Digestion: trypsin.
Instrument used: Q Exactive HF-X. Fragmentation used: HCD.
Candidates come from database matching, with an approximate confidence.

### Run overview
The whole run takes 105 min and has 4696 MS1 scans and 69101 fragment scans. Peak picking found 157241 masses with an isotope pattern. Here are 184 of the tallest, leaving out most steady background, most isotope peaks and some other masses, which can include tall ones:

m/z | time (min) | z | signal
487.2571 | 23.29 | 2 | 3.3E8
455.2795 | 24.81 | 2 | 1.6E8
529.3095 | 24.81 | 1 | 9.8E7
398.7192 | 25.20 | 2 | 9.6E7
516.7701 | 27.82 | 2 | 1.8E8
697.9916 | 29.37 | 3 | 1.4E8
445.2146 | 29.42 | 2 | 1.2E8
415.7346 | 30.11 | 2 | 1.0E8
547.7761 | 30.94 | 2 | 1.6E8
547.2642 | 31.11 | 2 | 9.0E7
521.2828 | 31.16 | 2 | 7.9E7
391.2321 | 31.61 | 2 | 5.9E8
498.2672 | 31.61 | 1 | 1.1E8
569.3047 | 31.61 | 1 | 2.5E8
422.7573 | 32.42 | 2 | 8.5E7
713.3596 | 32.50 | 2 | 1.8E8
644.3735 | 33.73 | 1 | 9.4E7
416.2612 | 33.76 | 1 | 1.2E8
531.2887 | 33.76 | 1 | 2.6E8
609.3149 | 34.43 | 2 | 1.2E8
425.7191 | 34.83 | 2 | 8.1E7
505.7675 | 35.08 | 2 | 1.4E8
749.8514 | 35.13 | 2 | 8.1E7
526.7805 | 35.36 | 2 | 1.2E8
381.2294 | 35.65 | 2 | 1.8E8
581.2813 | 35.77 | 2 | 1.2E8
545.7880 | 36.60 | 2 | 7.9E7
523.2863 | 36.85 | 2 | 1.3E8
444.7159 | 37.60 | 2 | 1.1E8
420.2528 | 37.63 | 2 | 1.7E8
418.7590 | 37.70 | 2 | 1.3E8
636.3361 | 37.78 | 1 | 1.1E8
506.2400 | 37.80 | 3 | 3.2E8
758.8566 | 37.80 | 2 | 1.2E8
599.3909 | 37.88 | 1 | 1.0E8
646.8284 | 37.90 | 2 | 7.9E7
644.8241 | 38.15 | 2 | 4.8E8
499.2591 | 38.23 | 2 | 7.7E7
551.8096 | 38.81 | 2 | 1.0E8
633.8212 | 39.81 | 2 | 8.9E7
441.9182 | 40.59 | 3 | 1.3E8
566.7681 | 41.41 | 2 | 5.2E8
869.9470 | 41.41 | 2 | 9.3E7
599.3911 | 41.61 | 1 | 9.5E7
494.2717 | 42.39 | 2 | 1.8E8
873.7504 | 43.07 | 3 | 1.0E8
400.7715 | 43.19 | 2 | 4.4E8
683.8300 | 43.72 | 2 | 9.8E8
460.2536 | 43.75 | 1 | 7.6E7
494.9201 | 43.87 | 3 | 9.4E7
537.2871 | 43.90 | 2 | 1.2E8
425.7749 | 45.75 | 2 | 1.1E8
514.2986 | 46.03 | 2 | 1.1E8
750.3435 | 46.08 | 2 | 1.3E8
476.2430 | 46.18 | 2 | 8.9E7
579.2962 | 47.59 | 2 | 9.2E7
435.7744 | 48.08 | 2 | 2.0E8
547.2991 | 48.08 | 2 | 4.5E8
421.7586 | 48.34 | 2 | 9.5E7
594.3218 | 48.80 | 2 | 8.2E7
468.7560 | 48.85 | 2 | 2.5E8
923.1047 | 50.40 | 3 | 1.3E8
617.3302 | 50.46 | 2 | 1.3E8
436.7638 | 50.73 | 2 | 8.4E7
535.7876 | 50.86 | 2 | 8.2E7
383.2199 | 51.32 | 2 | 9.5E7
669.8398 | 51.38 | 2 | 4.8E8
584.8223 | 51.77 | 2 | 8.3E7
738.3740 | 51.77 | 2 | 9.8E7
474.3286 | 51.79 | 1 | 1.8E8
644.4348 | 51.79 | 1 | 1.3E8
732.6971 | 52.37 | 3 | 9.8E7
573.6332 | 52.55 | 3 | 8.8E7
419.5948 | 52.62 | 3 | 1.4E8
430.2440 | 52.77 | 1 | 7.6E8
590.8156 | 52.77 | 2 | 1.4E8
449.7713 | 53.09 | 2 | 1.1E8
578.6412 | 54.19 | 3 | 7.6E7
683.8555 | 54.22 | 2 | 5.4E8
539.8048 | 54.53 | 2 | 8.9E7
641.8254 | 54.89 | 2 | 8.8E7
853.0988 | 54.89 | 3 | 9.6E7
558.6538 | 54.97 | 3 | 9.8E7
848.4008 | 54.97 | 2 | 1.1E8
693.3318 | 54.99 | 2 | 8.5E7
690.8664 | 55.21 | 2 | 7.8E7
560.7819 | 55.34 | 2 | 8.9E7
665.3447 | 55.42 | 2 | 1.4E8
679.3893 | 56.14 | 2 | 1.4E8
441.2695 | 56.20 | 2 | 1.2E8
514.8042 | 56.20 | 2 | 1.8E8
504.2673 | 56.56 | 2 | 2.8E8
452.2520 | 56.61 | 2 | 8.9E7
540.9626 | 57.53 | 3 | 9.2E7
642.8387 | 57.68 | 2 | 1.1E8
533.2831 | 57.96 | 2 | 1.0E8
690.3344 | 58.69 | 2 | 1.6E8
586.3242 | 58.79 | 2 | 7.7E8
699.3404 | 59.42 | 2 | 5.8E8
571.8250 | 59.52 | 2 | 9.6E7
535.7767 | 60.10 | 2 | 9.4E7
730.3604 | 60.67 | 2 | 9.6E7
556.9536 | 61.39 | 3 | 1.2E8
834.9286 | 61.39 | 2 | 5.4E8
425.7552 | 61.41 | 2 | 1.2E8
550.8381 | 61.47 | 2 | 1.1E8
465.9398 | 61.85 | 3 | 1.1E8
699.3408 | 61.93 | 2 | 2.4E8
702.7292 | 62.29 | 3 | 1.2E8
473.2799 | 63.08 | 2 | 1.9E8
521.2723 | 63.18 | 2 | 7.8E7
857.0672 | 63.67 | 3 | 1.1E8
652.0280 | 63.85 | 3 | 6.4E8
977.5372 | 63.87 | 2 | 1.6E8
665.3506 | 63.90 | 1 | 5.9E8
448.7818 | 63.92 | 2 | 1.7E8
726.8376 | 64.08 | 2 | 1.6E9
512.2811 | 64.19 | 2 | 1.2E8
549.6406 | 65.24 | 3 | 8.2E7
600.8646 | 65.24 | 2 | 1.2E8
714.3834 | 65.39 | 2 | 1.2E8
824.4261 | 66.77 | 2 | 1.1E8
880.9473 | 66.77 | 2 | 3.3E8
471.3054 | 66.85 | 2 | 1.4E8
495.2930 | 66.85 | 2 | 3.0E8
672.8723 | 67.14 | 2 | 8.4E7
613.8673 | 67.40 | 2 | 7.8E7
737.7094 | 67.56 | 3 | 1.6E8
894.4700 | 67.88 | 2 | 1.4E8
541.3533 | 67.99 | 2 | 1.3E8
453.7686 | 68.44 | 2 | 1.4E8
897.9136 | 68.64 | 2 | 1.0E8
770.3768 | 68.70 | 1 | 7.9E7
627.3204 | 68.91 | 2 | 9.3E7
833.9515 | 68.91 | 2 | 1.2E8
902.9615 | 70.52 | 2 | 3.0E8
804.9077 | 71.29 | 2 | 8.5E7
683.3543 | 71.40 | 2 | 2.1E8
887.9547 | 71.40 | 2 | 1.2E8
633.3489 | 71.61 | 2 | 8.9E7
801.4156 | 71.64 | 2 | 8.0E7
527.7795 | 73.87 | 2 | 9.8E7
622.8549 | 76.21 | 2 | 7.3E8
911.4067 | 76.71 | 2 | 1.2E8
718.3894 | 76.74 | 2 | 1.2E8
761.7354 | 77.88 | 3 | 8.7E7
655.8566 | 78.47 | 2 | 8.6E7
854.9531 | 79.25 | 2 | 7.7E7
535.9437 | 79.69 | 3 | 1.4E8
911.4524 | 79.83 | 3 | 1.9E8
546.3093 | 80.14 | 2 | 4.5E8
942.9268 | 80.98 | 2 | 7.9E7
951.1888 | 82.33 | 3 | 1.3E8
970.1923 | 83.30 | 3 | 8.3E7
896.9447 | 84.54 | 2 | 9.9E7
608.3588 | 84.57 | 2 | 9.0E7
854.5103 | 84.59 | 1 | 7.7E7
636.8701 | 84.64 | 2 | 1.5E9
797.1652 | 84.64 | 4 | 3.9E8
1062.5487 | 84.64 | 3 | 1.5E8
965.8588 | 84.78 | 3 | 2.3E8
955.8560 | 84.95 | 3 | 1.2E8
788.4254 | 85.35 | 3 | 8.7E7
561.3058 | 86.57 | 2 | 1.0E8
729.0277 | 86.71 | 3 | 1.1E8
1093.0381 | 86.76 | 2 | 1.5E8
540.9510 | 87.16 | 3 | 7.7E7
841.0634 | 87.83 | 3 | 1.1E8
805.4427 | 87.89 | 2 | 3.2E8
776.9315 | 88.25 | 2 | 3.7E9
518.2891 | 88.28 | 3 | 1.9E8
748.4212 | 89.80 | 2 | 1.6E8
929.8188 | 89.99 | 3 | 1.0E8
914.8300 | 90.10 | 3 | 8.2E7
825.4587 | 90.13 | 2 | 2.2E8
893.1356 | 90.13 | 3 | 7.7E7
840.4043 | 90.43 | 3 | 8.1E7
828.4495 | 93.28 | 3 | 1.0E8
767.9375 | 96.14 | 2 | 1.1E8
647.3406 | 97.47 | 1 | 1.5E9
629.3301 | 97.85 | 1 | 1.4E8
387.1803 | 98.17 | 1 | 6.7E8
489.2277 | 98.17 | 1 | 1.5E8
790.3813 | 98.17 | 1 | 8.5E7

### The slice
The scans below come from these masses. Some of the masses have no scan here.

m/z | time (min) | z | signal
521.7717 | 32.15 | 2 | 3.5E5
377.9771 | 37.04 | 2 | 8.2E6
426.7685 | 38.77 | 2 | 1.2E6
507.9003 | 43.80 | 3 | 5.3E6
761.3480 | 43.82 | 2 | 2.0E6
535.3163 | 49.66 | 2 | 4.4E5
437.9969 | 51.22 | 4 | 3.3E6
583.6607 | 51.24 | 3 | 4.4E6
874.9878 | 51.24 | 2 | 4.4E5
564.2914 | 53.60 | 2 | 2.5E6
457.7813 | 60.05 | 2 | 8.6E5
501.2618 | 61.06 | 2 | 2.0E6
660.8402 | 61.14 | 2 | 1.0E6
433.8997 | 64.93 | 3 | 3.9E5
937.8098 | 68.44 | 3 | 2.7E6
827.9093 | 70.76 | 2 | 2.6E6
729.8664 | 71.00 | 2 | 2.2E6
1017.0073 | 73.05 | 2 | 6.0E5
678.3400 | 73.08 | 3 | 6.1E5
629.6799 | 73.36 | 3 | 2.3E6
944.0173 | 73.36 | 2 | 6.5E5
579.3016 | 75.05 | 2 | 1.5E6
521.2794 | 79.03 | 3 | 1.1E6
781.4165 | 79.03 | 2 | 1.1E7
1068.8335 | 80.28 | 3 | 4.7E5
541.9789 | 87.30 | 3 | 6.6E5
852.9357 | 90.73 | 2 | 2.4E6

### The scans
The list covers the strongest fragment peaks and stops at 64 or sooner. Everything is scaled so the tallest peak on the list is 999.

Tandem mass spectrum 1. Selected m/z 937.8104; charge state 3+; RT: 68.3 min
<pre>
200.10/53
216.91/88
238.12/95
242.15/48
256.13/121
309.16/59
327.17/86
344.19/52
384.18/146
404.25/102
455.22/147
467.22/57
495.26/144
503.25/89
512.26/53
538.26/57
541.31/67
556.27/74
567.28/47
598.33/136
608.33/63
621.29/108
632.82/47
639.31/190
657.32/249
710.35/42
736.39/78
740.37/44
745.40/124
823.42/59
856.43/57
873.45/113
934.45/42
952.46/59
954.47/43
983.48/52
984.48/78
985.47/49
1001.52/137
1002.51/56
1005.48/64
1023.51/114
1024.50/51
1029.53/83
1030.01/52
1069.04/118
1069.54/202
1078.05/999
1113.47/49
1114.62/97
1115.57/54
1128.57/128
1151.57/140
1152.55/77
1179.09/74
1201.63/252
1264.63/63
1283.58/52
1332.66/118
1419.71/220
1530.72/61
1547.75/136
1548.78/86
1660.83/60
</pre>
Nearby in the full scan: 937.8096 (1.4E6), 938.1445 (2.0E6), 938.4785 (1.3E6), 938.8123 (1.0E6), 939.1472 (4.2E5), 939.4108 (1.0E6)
Peak assignments: nothing assigned
Peptide call: no reliable match

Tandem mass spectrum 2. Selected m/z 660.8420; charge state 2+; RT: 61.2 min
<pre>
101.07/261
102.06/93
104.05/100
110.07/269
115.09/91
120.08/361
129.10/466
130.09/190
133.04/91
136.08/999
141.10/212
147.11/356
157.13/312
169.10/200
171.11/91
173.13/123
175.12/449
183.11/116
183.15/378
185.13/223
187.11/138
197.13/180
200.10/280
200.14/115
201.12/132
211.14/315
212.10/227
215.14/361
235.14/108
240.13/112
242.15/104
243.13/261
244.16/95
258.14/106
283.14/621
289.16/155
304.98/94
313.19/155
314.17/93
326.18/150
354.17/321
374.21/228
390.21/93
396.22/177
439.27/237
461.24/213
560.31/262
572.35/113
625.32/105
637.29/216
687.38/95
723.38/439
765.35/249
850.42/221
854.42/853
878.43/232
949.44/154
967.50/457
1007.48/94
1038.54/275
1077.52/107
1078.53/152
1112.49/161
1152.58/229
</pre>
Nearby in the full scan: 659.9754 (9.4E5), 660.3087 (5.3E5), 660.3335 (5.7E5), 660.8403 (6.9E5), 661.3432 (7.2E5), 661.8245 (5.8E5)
Peak assignments: 175.12: y1 +R | 637.29: y5 | 765.35: y6 +Q | 878.43: y7 +L | 1077.52: y9 +AQ | 243.13: b2 +EL | 314.17: b3 +A | 102.06: a1 | 215.14: a2 | 101.07: imm(Q) | 120.08: imm(F) | 1078.53: y9 M+1
Peptide call: ELAQLQAEFDR with an M+1 precursor, 50%

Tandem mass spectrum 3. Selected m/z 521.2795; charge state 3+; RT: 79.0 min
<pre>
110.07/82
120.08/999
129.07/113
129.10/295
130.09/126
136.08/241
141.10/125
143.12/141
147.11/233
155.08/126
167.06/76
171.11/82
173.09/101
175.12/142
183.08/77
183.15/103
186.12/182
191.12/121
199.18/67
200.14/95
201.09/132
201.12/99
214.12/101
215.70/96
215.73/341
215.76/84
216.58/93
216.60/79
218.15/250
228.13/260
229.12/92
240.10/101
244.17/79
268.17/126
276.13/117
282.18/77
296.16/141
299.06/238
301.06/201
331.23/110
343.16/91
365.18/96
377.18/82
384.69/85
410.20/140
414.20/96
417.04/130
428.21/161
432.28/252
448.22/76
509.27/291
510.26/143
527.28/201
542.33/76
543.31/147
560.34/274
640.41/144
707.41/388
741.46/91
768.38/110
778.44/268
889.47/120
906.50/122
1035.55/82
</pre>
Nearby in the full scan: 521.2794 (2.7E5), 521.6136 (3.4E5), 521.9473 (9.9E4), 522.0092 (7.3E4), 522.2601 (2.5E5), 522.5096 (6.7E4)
Peak assignments: 147.11: y1 +K | 218.15: y2 +A | 331.23: y3 +I | 432.28: y4 +T | 560.34: y5 +Q | 707.41: y6 +F | 778.44: y7 +A | 906.50: y8 +Q | 1035.55: y9 +E | 201.09: b2 +EA | 428.21: b4 +IN | 527.28: b5 +V | 129.10: y1-18 | 130.09: y1-17 | 200.14: y2-18 | 201.12: y2-17 | 542.33: y5-18 | 543.31: y5-17 | 889.47: y8-17 | 183.08: b2-18 | 296.16: b3-18 | 410.20: b4-18 | 509.27: b5-18 | 510.26: b5-17 | 173.09: a2 | 186.12: internal NV-28 | 214.12: internal NV | 228.13: internal IN | 229.12: internal VE | 276.13: internal FQ | 343.16: internal NVE | 377.18: internal FQT | 448.22: internal AFQT | 120.08: imm(F)
Peptide call: EAINVEQAFQTIAK, 99%

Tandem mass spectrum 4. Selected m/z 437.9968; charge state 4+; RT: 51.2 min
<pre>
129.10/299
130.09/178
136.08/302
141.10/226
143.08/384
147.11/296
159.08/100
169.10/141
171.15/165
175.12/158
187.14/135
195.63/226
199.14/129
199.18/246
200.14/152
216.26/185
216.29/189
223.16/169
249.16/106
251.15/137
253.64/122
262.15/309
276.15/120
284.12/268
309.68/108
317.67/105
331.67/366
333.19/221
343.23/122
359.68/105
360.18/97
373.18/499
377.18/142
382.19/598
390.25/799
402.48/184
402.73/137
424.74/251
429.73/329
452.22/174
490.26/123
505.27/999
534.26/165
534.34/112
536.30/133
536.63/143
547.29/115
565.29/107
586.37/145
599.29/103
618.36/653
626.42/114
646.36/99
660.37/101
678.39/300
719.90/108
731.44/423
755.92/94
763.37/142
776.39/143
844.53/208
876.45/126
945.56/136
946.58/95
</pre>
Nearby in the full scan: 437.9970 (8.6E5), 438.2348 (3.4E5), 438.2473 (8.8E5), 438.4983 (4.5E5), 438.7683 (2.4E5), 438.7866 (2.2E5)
Peak assignments: 147.11: y1 +K | 390.25: y3 +SR | 195.63: y3^2 | 505.27: y4 +D | 169.10: y4^3 | 618.36: y5 +I | 309.68: y5^2 | 731.44: y6 +L | 844.53: y7 +L | 945.56: y8 +T | 719.90: y12^2 | 536.30: y14^3 +PA | 402.48: y14^4 | 143.08: b2 +AA | 129.10: y1-18 | 130.09: y1-17 | 284.12: internal PAD | 402.73: y14^4 M+1 | 536.63: y14^3 M+1
Peptide call: AAPADLHQTLLIDSRK, 99%

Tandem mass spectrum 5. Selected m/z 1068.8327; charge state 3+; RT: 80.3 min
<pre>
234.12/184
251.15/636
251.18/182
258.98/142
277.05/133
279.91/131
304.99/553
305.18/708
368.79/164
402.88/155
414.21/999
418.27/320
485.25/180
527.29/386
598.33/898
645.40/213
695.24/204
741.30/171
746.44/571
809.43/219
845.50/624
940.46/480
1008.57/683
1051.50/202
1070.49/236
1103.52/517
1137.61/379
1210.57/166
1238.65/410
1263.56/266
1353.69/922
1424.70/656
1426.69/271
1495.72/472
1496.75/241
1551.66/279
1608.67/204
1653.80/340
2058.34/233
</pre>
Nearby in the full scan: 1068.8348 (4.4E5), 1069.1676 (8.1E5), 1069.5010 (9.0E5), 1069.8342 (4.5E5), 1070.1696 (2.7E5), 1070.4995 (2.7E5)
Peak assignments: 305.18: y3 +SAK | 418.27: y4 +I | 645.40: y6 +NL | 746.44: y7 +T | 845.50: y8 +V | 1008.57: y9 +Y | 1137.61: y10 +E | 1238.65: y11 +T | 1353.69: y12 +D | 1424.70: y13 +A | 1653.80: y16 +GTA | 1051.50: y20^2 | 251.15: b2 +IH | 414.21: b3 +Y | 527.29: b4 +I | 598.33: b5 +A | 809.43: b7 +PN | 940.46: b8 +M | 1103.52: b9 +Y | 1263.56: b10 +C(cam) | 1551.66: b13 +C(cam)GA | 1608.67: b14 +G | 485.25: internal HYIA
Peptide call: IHYIAPNMYC(cam)C(cam)GAGTAADTEYVTNLISAK, 99%

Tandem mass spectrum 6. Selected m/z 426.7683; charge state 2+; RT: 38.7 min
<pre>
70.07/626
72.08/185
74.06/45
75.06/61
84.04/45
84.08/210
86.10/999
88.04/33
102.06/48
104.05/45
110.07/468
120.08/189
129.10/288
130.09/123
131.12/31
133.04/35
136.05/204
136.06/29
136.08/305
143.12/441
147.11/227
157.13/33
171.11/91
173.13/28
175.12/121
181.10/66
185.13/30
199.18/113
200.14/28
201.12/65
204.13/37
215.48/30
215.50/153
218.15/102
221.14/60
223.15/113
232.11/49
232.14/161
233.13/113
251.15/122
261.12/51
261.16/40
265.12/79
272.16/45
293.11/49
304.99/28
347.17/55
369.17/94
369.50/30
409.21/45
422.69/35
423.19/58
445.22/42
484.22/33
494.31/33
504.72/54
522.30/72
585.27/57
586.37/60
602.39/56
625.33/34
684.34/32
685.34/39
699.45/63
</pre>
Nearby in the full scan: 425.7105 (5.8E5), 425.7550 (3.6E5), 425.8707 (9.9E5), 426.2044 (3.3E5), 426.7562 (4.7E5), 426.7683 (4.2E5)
Peak assignments: 147.11: y1 +K | 218.15: y2 +A | 602.39: y6 | 251.15: b2 +HL | 409.21: b4 +SA | 522.30: b5 +L | 129.10: y1-18 | 130.09: y1-17 | 200.14: y2-18 | 201.12: y2-17 | 223.15: a2 | 494.31: a5 | 272.16: internal LSA | 84.08: imm(K-17) | 86.10: imm(L/I) | 110.07: imm(H)
Peptide call: HLSALIAK, 75%

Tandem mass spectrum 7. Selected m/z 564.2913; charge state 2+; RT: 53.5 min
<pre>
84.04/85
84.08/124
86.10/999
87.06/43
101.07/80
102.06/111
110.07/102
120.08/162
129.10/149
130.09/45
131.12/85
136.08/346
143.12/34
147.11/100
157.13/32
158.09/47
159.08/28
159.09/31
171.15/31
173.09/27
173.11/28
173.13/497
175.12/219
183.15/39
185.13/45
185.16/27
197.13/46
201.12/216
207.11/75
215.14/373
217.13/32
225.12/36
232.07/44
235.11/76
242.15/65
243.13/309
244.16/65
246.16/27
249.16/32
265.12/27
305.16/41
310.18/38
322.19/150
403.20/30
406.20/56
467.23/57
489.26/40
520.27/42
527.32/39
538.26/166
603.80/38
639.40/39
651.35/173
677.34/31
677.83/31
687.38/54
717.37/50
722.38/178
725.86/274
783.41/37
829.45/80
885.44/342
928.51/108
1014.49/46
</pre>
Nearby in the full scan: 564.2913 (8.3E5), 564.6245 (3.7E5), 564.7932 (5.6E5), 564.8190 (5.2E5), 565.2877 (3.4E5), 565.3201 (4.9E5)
Peak assignments: 175.12: y1 +R | 467.23: y3 +YE | 538.26: y4 +A | 651.35: y5 +L | 722.38: y6 +A | 885.44: y7 +Y | 1014.49: y8 +E | 243.13: b2 +LE | 406.20: b3 +Y | 158.09: y1-17 | 225.12: b2-18 | 215.14: a2 | 157.13: internal AL-28 | 185.13: internal AL | 207.11: internal YA-28 | 235.11: internal YA | 84.04: imm(E-18) | 86.10: imm(L/I) | 102.06: imm(E) | 136.08: imm(Y)
Peptide call: LEYALAYER, 99%

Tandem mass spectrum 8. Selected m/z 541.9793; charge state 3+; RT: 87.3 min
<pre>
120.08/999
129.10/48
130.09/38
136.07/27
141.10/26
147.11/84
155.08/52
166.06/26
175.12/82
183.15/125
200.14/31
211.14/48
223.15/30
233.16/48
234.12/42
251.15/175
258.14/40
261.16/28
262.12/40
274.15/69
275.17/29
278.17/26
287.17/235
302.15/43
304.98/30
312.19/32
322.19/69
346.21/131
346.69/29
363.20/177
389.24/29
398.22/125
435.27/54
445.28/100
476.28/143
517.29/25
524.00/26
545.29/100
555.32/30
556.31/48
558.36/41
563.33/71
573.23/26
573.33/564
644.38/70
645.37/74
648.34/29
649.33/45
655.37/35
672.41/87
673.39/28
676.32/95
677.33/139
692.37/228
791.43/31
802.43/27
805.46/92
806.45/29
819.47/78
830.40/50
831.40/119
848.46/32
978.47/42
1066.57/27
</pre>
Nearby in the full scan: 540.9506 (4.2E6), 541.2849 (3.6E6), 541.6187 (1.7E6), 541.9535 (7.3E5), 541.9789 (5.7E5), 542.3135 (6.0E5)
Peak assignments: 147.11: y1 +K | 346.21: y3 +AQ | 445.28: y4 +V | 558.36: y5 +L | 672.41: y6 +N | 819.47: y7 +F | 322.19: b3 +ALH | 435.27: b4 +L | 563.33: b5 +Q | 692.37: b6 +E | 346.69: b6^2 | 805.46: b7 +I | 1066.57: b9 +FN | 129.10: y1-18 | 130.09: y1-17 | 258.14: y2-17 | 655.37: y6-17 | 120.08: imm(F)
Peptide call: ALHLQEIFNLVAQK, 99%

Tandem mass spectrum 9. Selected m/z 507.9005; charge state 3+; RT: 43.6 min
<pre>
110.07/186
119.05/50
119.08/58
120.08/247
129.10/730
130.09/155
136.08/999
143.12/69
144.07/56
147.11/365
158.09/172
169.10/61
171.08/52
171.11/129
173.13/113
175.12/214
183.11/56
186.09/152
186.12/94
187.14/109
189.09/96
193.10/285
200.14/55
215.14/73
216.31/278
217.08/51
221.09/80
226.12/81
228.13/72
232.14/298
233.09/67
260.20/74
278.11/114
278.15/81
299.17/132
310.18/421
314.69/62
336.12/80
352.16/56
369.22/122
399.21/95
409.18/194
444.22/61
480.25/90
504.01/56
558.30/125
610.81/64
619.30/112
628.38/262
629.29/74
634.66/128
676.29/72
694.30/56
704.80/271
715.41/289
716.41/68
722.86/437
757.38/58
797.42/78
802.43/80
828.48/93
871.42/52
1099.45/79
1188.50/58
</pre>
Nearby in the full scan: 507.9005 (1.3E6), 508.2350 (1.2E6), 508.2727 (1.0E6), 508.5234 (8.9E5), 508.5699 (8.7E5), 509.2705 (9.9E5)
Peak assignments: 147.11: y1 +K | 310.18: y2 +Y | 629.29: y5 +GFD | 757.38: y6 +K | 871.42: y7 +N | 1188.50: y10 +DDS | 676.29: y11^2 +Y | 704.80: y12^2 +G | 171.11: b2 +IG | 129.10: y1-18 | 130.09: y1-17 | 143.12: a2 | 336.12: internal GYD | 120.08: imm(F) | 136.08: imm(Y)
Peptide call: IGYDDSNKGFDYK, 99%

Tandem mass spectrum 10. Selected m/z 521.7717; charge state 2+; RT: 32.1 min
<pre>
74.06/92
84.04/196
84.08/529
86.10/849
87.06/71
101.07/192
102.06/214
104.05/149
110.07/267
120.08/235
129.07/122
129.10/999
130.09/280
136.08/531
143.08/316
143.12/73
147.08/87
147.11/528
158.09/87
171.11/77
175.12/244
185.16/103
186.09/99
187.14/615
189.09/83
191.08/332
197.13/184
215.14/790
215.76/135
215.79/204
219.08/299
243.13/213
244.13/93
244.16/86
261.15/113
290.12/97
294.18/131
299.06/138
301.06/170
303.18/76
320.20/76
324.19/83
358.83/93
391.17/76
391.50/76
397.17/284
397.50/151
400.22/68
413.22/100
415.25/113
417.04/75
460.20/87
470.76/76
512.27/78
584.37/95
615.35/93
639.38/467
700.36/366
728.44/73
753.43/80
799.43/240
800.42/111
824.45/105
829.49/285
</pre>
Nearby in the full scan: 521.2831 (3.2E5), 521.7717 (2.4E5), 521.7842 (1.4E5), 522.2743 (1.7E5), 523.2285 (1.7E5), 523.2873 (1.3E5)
Peak assignments: 147.11: y1 +K | 639.38: y6 | 320.20: y6^2 | 753.43: y7 +N | 824.45: y8 +A | 219.08: b2 +SM | 290.12: b3 +A | 129.10: y1-18 | 130.09: y1-17 | 191.08: a2 | 84.04: imm(Q-17) | 84.08: imm(K-17) | 87.06: imm(N) | 101.07: imm(Q) | 104.05: imm(M)
Peptide call: SMANPPQAVK, 90%

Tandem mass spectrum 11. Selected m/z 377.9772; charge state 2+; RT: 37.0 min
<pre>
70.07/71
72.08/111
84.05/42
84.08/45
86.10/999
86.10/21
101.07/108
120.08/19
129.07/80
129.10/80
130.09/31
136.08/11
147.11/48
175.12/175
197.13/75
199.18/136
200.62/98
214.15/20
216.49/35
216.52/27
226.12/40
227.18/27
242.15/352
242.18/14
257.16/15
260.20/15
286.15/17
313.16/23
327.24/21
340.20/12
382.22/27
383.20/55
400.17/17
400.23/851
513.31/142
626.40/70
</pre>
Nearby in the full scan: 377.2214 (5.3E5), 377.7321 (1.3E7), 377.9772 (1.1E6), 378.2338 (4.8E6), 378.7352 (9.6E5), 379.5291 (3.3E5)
Peak assignments: nothing assigned
Peptide call: unknown

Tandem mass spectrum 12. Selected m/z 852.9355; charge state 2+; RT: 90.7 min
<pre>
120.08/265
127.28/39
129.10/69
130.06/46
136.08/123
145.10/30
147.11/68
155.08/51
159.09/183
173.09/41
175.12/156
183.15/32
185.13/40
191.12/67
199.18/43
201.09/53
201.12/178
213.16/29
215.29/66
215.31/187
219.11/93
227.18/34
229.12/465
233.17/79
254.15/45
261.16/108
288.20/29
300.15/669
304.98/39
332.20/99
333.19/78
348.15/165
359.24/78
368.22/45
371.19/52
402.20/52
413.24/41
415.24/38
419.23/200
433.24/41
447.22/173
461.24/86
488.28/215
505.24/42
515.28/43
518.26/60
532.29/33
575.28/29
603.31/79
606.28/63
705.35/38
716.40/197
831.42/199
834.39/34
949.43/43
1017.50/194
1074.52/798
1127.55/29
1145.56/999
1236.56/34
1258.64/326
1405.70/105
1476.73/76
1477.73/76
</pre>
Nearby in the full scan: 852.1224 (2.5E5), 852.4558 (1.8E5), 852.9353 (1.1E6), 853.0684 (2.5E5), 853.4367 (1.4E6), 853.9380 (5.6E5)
Peak assignments: 175.12: y1 +R | 288.20: y2 +L | 359.24: y3 +A | 488.28: y4 +E | 603.31: y5 +D | 716.40: y6 +L | 831.42: y7 +N(deam) | 1017.50: y8 +W | 1074.52: y9 +G | 1145.56: y10 +A | 1258.64: y11 +I | 1405.70: y12 +F | 1476.73: y13 +A | 229.12: b2 +VE | 300.15: b3 +A | 447.22: b4 +F | 1127.55: y10-18 | 201.12: a2 | 419.23: a4 | 173.09: internal EA-28 | 185.13: internal IA | 191.12: internal AF-28 | 201.09: internal EA | 219.11: internal AF | 233.17: internal FI-28 | 261.16: internal FI | 332.20: internal AFI | 348.15: internal EAF | 461.24: internal EAFI | 120.08: imm(F) | 159.09: imm(W) | 1477.73: y13 M+1
Peptide call: VEAFIAGWN(deam)LDEALR, 99%

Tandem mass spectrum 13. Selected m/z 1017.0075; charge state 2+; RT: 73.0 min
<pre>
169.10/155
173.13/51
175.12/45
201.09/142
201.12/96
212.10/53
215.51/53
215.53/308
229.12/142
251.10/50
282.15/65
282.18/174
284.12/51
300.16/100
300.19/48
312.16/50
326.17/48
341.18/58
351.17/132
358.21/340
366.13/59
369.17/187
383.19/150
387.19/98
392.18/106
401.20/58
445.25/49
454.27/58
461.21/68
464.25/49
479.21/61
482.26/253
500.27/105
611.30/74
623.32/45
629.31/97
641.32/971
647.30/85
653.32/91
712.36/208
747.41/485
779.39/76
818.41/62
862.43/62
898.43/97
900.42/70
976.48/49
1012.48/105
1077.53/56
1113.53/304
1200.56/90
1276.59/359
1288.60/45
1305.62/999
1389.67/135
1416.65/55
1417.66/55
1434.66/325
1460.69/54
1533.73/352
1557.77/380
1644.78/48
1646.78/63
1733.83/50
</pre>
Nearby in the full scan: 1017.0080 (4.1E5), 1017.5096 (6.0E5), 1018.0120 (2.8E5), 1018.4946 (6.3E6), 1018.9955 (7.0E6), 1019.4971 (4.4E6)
Peak assignments: 175.12: y1 +R | 747.41: y6 | 862.43: y7 +D | 976.48: y8 +N | 1077.53: y9 +T | 1305.62: y11 +PM | 653.32: y11^2 | 1434.66: y12 +E | 1533.73: y13 +V | 1733.83: y15 +SI | 201.09: b2 +EA | 300.16: b3 +V | 387.19: b4 +S | 500.27: b5 +I | 1288.60: y11-17 | 1416.65: y12-18 | 1417.66: y12-17 | 282.15: b3-18 | 369.17: b4-18 | 482.26: b5-18 | 282.18: internal VSI-18 | 300.19: internal VSI | 312.16: internal DPV | 326.17: internal VEP
Peptide call: EAVSIVEPMTNDPVNYVR, 99%

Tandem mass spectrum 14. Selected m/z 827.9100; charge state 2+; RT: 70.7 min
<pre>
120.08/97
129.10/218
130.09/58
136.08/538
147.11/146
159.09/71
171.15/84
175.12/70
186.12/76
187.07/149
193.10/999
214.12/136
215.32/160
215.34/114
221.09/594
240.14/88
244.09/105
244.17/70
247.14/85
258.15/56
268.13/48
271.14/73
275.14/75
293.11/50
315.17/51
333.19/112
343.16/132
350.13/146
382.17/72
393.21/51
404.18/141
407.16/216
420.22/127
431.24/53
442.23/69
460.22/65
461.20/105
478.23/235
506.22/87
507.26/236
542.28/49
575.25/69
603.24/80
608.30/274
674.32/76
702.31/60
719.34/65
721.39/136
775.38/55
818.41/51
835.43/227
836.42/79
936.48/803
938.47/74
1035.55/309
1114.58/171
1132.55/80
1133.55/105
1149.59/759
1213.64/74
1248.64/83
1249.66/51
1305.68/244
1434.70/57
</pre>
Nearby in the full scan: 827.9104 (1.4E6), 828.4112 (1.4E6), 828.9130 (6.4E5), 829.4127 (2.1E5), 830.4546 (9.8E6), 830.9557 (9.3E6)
Peak assignments: 147.11: y1 +K | 333.19: y2 +W | 420.22: y3 +S | 507.26: y4 +S | 608.30: y5 +T | 721.39: y6 +L | 835.43: y7 +N | 936.48: y8 +T | 1035.55: y9 +V | 1149.59: y10 +N | 1305.68: y12 +GV | 221.09: b2 +GY | 350.13: b3 +E | 407.16: b4 +G | 506.22: b5 +V | 719.34: b7 +NV | 129.10: y1-18 | 130.09: y1-17 | 818.41: y7-17 | 603.24: b6-17 | 702.31: b7-17 | 193.10: a2 | 478.23: a5 | 186.12: internal VN-28 | 187.07: internal EG | 214.12: internal VN | 271.14: internal GVN | 315.17: internal NVT | 136.08: imm(Y) | 159.09: imm(W)
Peptide call: GYEGVNVTNLTSSWK, 99%

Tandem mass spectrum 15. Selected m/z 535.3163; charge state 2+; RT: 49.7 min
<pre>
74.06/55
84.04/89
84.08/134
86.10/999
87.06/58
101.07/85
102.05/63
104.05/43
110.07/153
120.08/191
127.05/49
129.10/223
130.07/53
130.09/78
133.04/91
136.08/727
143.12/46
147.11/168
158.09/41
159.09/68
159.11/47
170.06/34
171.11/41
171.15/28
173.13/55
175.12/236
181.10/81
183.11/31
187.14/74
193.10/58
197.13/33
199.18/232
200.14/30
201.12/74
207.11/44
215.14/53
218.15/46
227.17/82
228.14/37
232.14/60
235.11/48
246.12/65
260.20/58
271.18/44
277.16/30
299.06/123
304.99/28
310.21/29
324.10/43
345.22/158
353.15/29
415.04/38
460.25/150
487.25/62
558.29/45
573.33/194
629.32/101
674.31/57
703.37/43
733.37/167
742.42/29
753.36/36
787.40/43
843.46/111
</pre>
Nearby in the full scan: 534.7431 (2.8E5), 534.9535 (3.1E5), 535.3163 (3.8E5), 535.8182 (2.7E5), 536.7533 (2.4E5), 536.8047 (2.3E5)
Peak assignments: 147.11: y1 +K | 218.15: y2 +A | 487.25: y5 +GPD | 558.29: y6 +A | 629.32: y7 +A | 742.42: y8 +I | 843.46: y9 +T | 227.17: b2 +II | 129.10: y1-18 | 130.09: y1-17 | 200.14: y2-18 | 201.12: y2-17 | 310.21: b3-18 | 199.18: a2 | 74.06: imm(T) | 84.08: imm(K-17) | 86.10: imm(L/I)
Peptide call: IITIAAGPDAK, 99%
Apparently also in the isolation window: GDYC(cam)IDIGR (2+), giving 175.12: y1 | 232.14: y2 | 345.22: y3 | 460.25: y4 | 573.33: y5 | 733.37: y6

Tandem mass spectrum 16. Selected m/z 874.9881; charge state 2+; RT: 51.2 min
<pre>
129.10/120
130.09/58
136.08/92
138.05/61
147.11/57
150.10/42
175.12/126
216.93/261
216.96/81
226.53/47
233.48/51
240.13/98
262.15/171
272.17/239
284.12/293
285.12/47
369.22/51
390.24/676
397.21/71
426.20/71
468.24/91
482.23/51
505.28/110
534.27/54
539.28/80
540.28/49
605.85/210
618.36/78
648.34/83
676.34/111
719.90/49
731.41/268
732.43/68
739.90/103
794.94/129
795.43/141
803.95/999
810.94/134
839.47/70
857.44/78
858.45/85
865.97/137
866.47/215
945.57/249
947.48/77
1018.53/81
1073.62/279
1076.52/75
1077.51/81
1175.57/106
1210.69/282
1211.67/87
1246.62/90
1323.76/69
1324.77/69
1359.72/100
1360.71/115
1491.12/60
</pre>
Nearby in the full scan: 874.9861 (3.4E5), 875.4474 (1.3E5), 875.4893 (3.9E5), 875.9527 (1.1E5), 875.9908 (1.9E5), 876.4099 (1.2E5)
Same neutral mass as scan 4, in a different charge state and at about the same time. Recurring here: that scan's y1, y3, y4, y5, y8 and y12^2.
Peak assignments: 147.11: y1 +K | 390.24: y3 +SR | 505.28: y4 +D | 618.36: y5 +I | 945.57: y8 +TLL | 1073.62: y9 +Q | 1210.69: y10 +H | 605.85: y10^2 | 1323.76: y11 +L | 719.90: y12^2 +D | 803.95: y14^2 +PA | 839.47: y15^2 +A | 240.13: b3 +AAP | 426.20: b5 +AD | 539.28: b6 +L | 676.34: b7 +H | 1018.53: b10 +QTL | 1359.72: b13 +LID | 129.10: y1-18 | 130.09: y1-17 | 794.94: y14-18^2 | 795.43: y14-17^2 | 648.34: a7 | 865.97: prec-18^2 | 866.47: prec-17^2 | 284.12: internal PAD | 397.21: internal PADL | 534.27: internal PADLH | 1324.77: y11 M+1
Peptide call: AAPADLHQTLLIDSRK, 99%

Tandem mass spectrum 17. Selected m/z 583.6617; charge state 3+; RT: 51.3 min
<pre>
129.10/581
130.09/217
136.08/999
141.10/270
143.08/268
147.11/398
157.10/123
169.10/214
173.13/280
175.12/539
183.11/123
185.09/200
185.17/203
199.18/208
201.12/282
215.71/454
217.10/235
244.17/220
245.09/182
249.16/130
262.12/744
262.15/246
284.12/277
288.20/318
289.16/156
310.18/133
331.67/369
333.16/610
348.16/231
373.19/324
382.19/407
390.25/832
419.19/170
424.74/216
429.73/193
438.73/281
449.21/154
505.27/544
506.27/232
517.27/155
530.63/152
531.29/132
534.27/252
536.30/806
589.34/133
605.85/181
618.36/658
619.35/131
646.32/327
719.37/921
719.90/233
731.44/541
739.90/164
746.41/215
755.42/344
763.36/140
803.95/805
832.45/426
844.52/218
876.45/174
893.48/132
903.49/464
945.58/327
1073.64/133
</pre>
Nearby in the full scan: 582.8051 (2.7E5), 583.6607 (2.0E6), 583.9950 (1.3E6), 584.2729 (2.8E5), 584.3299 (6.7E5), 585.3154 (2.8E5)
The same neutral mass as scan 16, at another charge and at about the same time. Recurring here: that scan's y3, y4, y5, y8, y9, y10^2, y12^2 and y14^2.
Peak assignments: 147.11: y1 +K | 390.25: y3 +SR | 505.27: y4 +D | 618.36: y5 +I | 731.44: y6 +L | 844.52: y7 +L | 945.58: y8 +T | 1073.64: y9 +Q | 605.85: y10^2 +H | 719.90: y12^2 +DL | 755.42: y13^2 +A | 803.95: y14^2 +P | 536.30: y14^3 | 143.08: b2 +AA | 129.10: y1-18 | 130.09: y1-17 | 746.41: y13-18^2 | 284.12: internal PAD | 534.27: internal PADLH
Peptide call: AAPADLHQTLLIDSRK, 99%

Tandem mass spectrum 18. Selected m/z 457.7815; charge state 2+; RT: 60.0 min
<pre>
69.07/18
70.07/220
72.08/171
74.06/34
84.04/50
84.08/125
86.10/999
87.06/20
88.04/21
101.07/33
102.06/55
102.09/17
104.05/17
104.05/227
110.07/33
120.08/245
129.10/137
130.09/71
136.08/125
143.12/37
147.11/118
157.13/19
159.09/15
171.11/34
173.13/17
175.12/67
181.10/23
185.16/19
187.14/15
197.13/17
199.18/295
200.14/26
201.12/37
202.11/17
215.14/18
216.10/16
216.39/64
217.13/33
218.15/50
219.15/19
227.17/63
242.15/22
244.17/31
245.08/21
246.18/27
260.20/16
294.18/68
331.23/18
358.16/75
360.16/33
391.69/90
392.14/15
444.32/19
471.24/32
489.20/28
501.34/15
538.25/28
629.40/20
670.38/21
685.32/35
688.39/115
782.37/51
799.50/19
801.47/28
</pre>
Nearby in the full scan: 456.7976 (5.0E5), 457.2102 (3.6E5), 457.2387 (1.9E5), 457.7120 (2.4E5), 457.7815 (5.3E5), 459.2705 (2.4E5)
Peak assignments: 147.11: y1 +K | 218.15: y2 +A | 331.23: y3 +I | 444.32: y4 +L | 688.39: y6 +ED | 801.47: y7 +I | 227.17: b2 +LI | 471.24: b4 +ED | 129.10: y1-18 | 130.09: y1-17 | 200.14: y2-18 | 201.12: y2-17 | 670.38: y6-18 | 199.18: a2 | 245.08: internal ED | 358.16: internal IED | 84.04: imm(E-18) | 84.08: imm(K-17) | 86.10: imm(L/I) | 88.04: imm(D) | 102.06: imm(E)
Peptide call: LIEDLIAK, 99%

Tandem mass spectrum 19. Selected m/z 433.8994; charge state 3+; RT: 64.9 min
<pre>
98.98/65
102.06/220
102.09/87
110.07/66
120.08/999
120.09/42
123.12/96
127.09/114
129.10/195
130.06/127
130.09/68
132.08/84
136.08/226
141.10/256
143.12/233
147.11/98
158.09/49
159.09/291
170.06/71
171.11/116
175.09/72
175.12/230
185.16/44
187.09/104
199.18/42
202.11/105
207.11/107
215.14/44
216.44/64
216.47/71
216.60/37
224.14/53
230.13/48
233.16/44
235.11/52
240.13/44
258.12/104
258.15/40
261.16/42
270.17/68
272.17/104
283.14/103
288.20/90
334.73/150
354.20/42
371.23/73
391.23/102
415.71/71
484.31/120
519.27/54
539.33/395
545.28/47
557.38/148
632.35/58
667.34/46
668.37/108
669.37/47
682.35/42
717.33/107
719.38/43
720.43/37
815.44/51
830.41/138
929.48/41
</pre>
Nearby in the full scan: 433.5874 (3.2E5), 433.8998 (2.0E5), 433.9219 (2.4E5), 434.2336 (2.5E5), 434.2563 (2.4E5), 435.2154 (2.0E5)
Peak assignments: 147.11: y1 +K | 261.16: y2 +N | 545.28: y4 +HF | 717.33: y6 +GD | 830.41: y7 +L | 415.71: y7^2 | 929.48: y8 +V | 129.10: y1-18 | 130.09: y1-17 | 272.17: a2 | 110.07: imm(H) | 120.08: imm(F) | 159.09: imm(W)
Peptide call: IWAVLGDHFNK, 95%

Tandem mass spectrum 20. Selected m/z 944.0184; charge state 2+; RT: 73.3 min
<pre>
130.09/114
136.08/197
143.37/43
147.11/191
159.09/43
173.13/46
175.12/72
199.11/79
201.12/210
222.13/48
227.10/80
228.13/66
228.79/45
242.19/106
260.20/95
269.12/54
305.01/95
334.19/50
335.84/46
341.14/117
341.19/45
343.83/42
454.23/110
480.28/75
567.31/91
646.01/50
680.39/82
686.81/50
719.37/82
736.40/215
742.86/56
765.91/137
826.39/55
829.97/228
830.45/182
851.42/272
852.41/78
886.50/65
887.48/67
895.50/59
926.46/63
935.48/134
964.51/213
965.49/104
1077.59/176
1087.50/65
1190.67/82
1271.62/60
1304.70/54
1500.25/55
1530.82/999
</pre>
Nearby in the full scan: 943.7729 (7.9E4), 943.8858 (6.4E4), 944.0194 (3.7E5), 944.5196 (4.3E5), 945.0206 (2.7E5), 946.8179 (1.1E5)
Peak assignments: 147.11: y1 +K | 260.20: y2 +L | 480.28: y4 +GY | 736.40: y6 +QQ | 851.42: y7 +D | 964.51: y8 +I | 1077.59: y9 +L | 1190.67: y10 +L | 1530.82: y13 +PEN | 765.91: y13^2 | 829.97: y14^2 +K | 886.50: y15^2 +L | 130.09: y1-17 | 242.19: y2-18 | 719.37: y6-17 | 567.31: b10-18^2 | 201.12: a2 | 199.11: internal PE-28 | 227.10: internal PE | 228.13: internal NL | 341.14: internal PEN | 454.23: internal PENL | 680.39: internal PENLLI | 136.08: imm(Y)
Peptide call: DLKPENLLIDQQGYLK, 99%

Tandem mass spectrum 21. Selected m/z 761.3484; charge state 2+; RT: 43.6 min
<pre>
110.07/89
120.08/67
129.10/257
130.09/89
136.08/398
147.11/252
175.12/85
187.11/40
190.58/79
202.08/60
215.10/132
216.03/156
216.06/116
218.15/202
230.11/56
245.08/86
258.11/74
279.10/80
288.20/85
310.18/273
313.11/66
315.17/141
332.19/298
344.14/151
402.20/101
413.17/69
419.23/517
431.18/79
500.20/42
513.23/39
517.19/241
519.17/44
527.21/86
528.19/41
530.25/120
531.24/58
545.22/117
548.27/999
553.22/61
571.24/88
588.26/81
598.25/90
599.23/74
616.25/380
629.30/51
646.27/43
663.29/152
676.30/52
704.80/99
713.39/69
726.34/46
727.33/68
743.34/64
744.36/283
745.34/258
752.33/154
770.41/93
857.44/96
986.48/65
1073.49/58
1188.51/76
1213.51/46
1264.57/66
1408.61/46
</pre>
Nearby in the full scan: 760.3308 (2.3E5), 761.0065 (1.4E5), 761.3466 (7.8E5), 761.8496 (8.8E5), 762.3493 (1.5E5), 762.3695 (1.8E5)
The same neutral mass as scan 9, at another charge and at about the same time. The peaks in common include that scan's y1, y2, y5, y10, y11^2 and y12^2.
Peak assignments: 147.11: y1 +K | 310.18: y2 +Y | 629.30: y5 +GFD | 1073.49: y9 | 1188.51: y10 +D | 676.30: y11^2 +Y | 1408.61: y12 +G | 704.80: y12^2 | 129.10: y1-18 | 130.09: y1-17 | 598.25: b11-17^2 | 752.33: prec-18^2 | 120.08: imm(F) | 136.08: imm(Y)
Peptide call: IGYDDSNKGFDYK, 99%

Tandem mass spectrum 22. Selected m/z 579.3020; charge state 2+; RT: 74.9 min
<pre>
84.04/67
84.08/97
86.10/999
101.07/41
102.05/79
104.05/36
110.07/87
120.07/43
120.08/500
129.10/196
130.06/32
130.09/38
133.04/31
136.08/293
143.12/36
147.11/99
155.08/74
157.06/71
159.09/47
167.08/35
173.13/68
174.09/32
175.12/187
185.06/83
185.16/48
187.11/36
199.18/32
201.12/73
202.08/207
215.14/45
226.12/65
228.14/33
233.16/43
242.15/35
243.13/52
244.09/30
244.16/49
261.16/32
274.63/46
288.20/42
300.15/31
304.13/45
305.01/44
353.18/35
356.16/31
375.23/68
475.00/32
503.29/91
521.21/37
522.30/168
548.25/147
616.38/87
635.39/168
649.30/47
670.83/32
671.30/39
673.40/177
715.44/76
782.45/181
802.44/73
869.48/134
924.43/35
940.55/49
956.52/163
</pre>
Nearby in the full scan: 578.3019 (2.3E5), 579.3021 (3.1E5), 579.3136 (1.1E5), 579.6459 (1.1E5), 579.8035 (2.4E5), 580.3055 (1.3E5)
Peak assignments: 175.12: y1 +R | 288.20: y2 +L | 375.23: y3 +S | 522.30: y4 +F | 635.39: y5 +L | 782.45: y6 +F | 869.48: y7 +S | 956.52: y8 +S | 202.08: b2 +SN | 185.06: b2-17 | 174.09: a2 | 173.13: internal SL-28 | 201.12: internal SL | 233.16: internal FL-28 | 261.16: internal FL | 86.10: imm(L/I) | 120.08: imm(F)
Peptide call: SNSSFLFSLR, 99%

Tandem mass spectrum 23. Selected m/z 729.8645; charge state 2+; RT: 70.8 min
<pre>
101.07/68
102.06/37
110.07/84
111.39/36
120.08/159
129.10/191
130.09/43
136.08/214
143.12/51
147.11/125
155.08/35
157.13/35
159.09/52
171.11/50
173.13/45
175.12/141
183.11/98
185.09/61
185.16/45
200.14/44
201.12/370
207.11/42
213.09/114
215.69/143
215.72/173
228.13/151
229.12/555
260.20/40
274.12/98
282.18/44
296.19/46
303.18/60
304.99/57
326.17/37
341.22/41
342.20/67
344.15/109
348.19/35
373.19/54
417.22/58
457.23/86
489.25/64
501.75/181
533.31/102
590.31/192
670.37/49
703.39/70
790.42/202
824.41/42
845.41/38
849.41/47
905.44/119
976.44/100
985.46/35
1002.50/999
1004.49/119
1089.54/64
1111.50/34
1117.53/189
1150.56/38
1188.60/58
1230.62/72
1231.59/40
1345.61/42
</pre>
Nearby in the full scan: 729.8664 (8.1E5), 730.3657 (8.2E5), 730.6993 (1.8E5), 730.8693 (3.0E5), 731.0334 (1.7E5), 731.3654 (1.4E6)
Peak assignments: 175.12: y1 +R | 303.18: y2 +Q | 489.25: y3 +W | 590.31: y4 +T | 703.39: y5 +I | 790.42: y6 +S | 905.44: y7 +D | 1002.50: y8 +P | 501.75: y8^2 | 1117.53: y9 +D | 1230.62: y10 +I | 1345.61: y11 +D | 229.12: b2 +LD | 342.20: b3 +I | 457.23: b4 +D | 985.46: y8-17 | 201.12: a2 | 185.09: internal DP-28 | 213.09: internal DP | 326.17: internal IDP | 344.15: internal DID | 101.07: imm(Q) | 159.09: imm(W)
Peptide call: LDIDPDSITWQR, 99%

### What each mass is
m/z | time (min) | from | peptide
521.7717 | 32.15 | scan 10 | SMANPPQAVK
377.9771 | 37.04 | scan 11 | unknown
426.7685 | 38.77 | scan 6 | HLSALIAK (uncertain)
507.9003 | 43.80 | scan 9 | IGYDDSNKGFDYK
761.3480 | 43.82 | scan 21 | IGYDDSNKGFDYK
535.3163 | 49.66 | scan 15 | IITIAAGPDAK
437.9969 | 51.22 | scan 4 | AAPADLHQTLLIDSRK
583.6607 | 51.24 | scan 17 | AAPADLHQTLLIDSRK
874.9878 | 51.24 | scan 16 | AAPADLHQTLLIDSRK
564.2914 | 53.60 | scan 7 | LEYALAYER
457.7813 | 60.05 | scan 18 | LIEDLIAK
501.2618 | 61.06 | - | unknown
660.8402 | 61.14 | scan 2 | ELAQLQAEFDR with an M+1 precursor (uncertain)
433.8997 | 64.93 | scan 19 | IWAVLGDHFNK
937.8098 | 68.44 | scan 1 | unknown
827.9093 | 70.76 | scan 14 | GYEGVNVTNLTSSWK
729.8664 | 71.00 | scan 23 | LDIDPDSITWQR
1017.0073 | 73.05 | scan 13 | EAVSIVEPMTNDPVNYVR
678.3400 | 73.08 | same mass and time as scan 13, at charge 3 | EAVSIVEPMTNDPVNYVR
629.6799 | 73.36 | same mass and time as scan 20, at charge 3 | DLKPENLLIDQQGYLK
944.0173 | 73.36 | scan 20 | DLKPENLLIDQQGYLK
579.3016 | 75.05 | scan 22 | SNSSFLFSLR
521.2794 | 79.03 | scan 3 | EAINVEQAFQTIAK
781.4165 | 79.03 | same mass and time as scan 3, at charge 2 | EAINVEQAFQTIAK
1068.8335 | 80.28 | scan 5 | IHYIAPNMYC(cam)C(cam)GAGTAADTEYVTNLISAK
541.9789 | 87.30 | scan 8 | ALHLQEIFNLVAQK
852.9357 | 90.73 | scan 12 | VEAFIAGWN(deam)LDEALR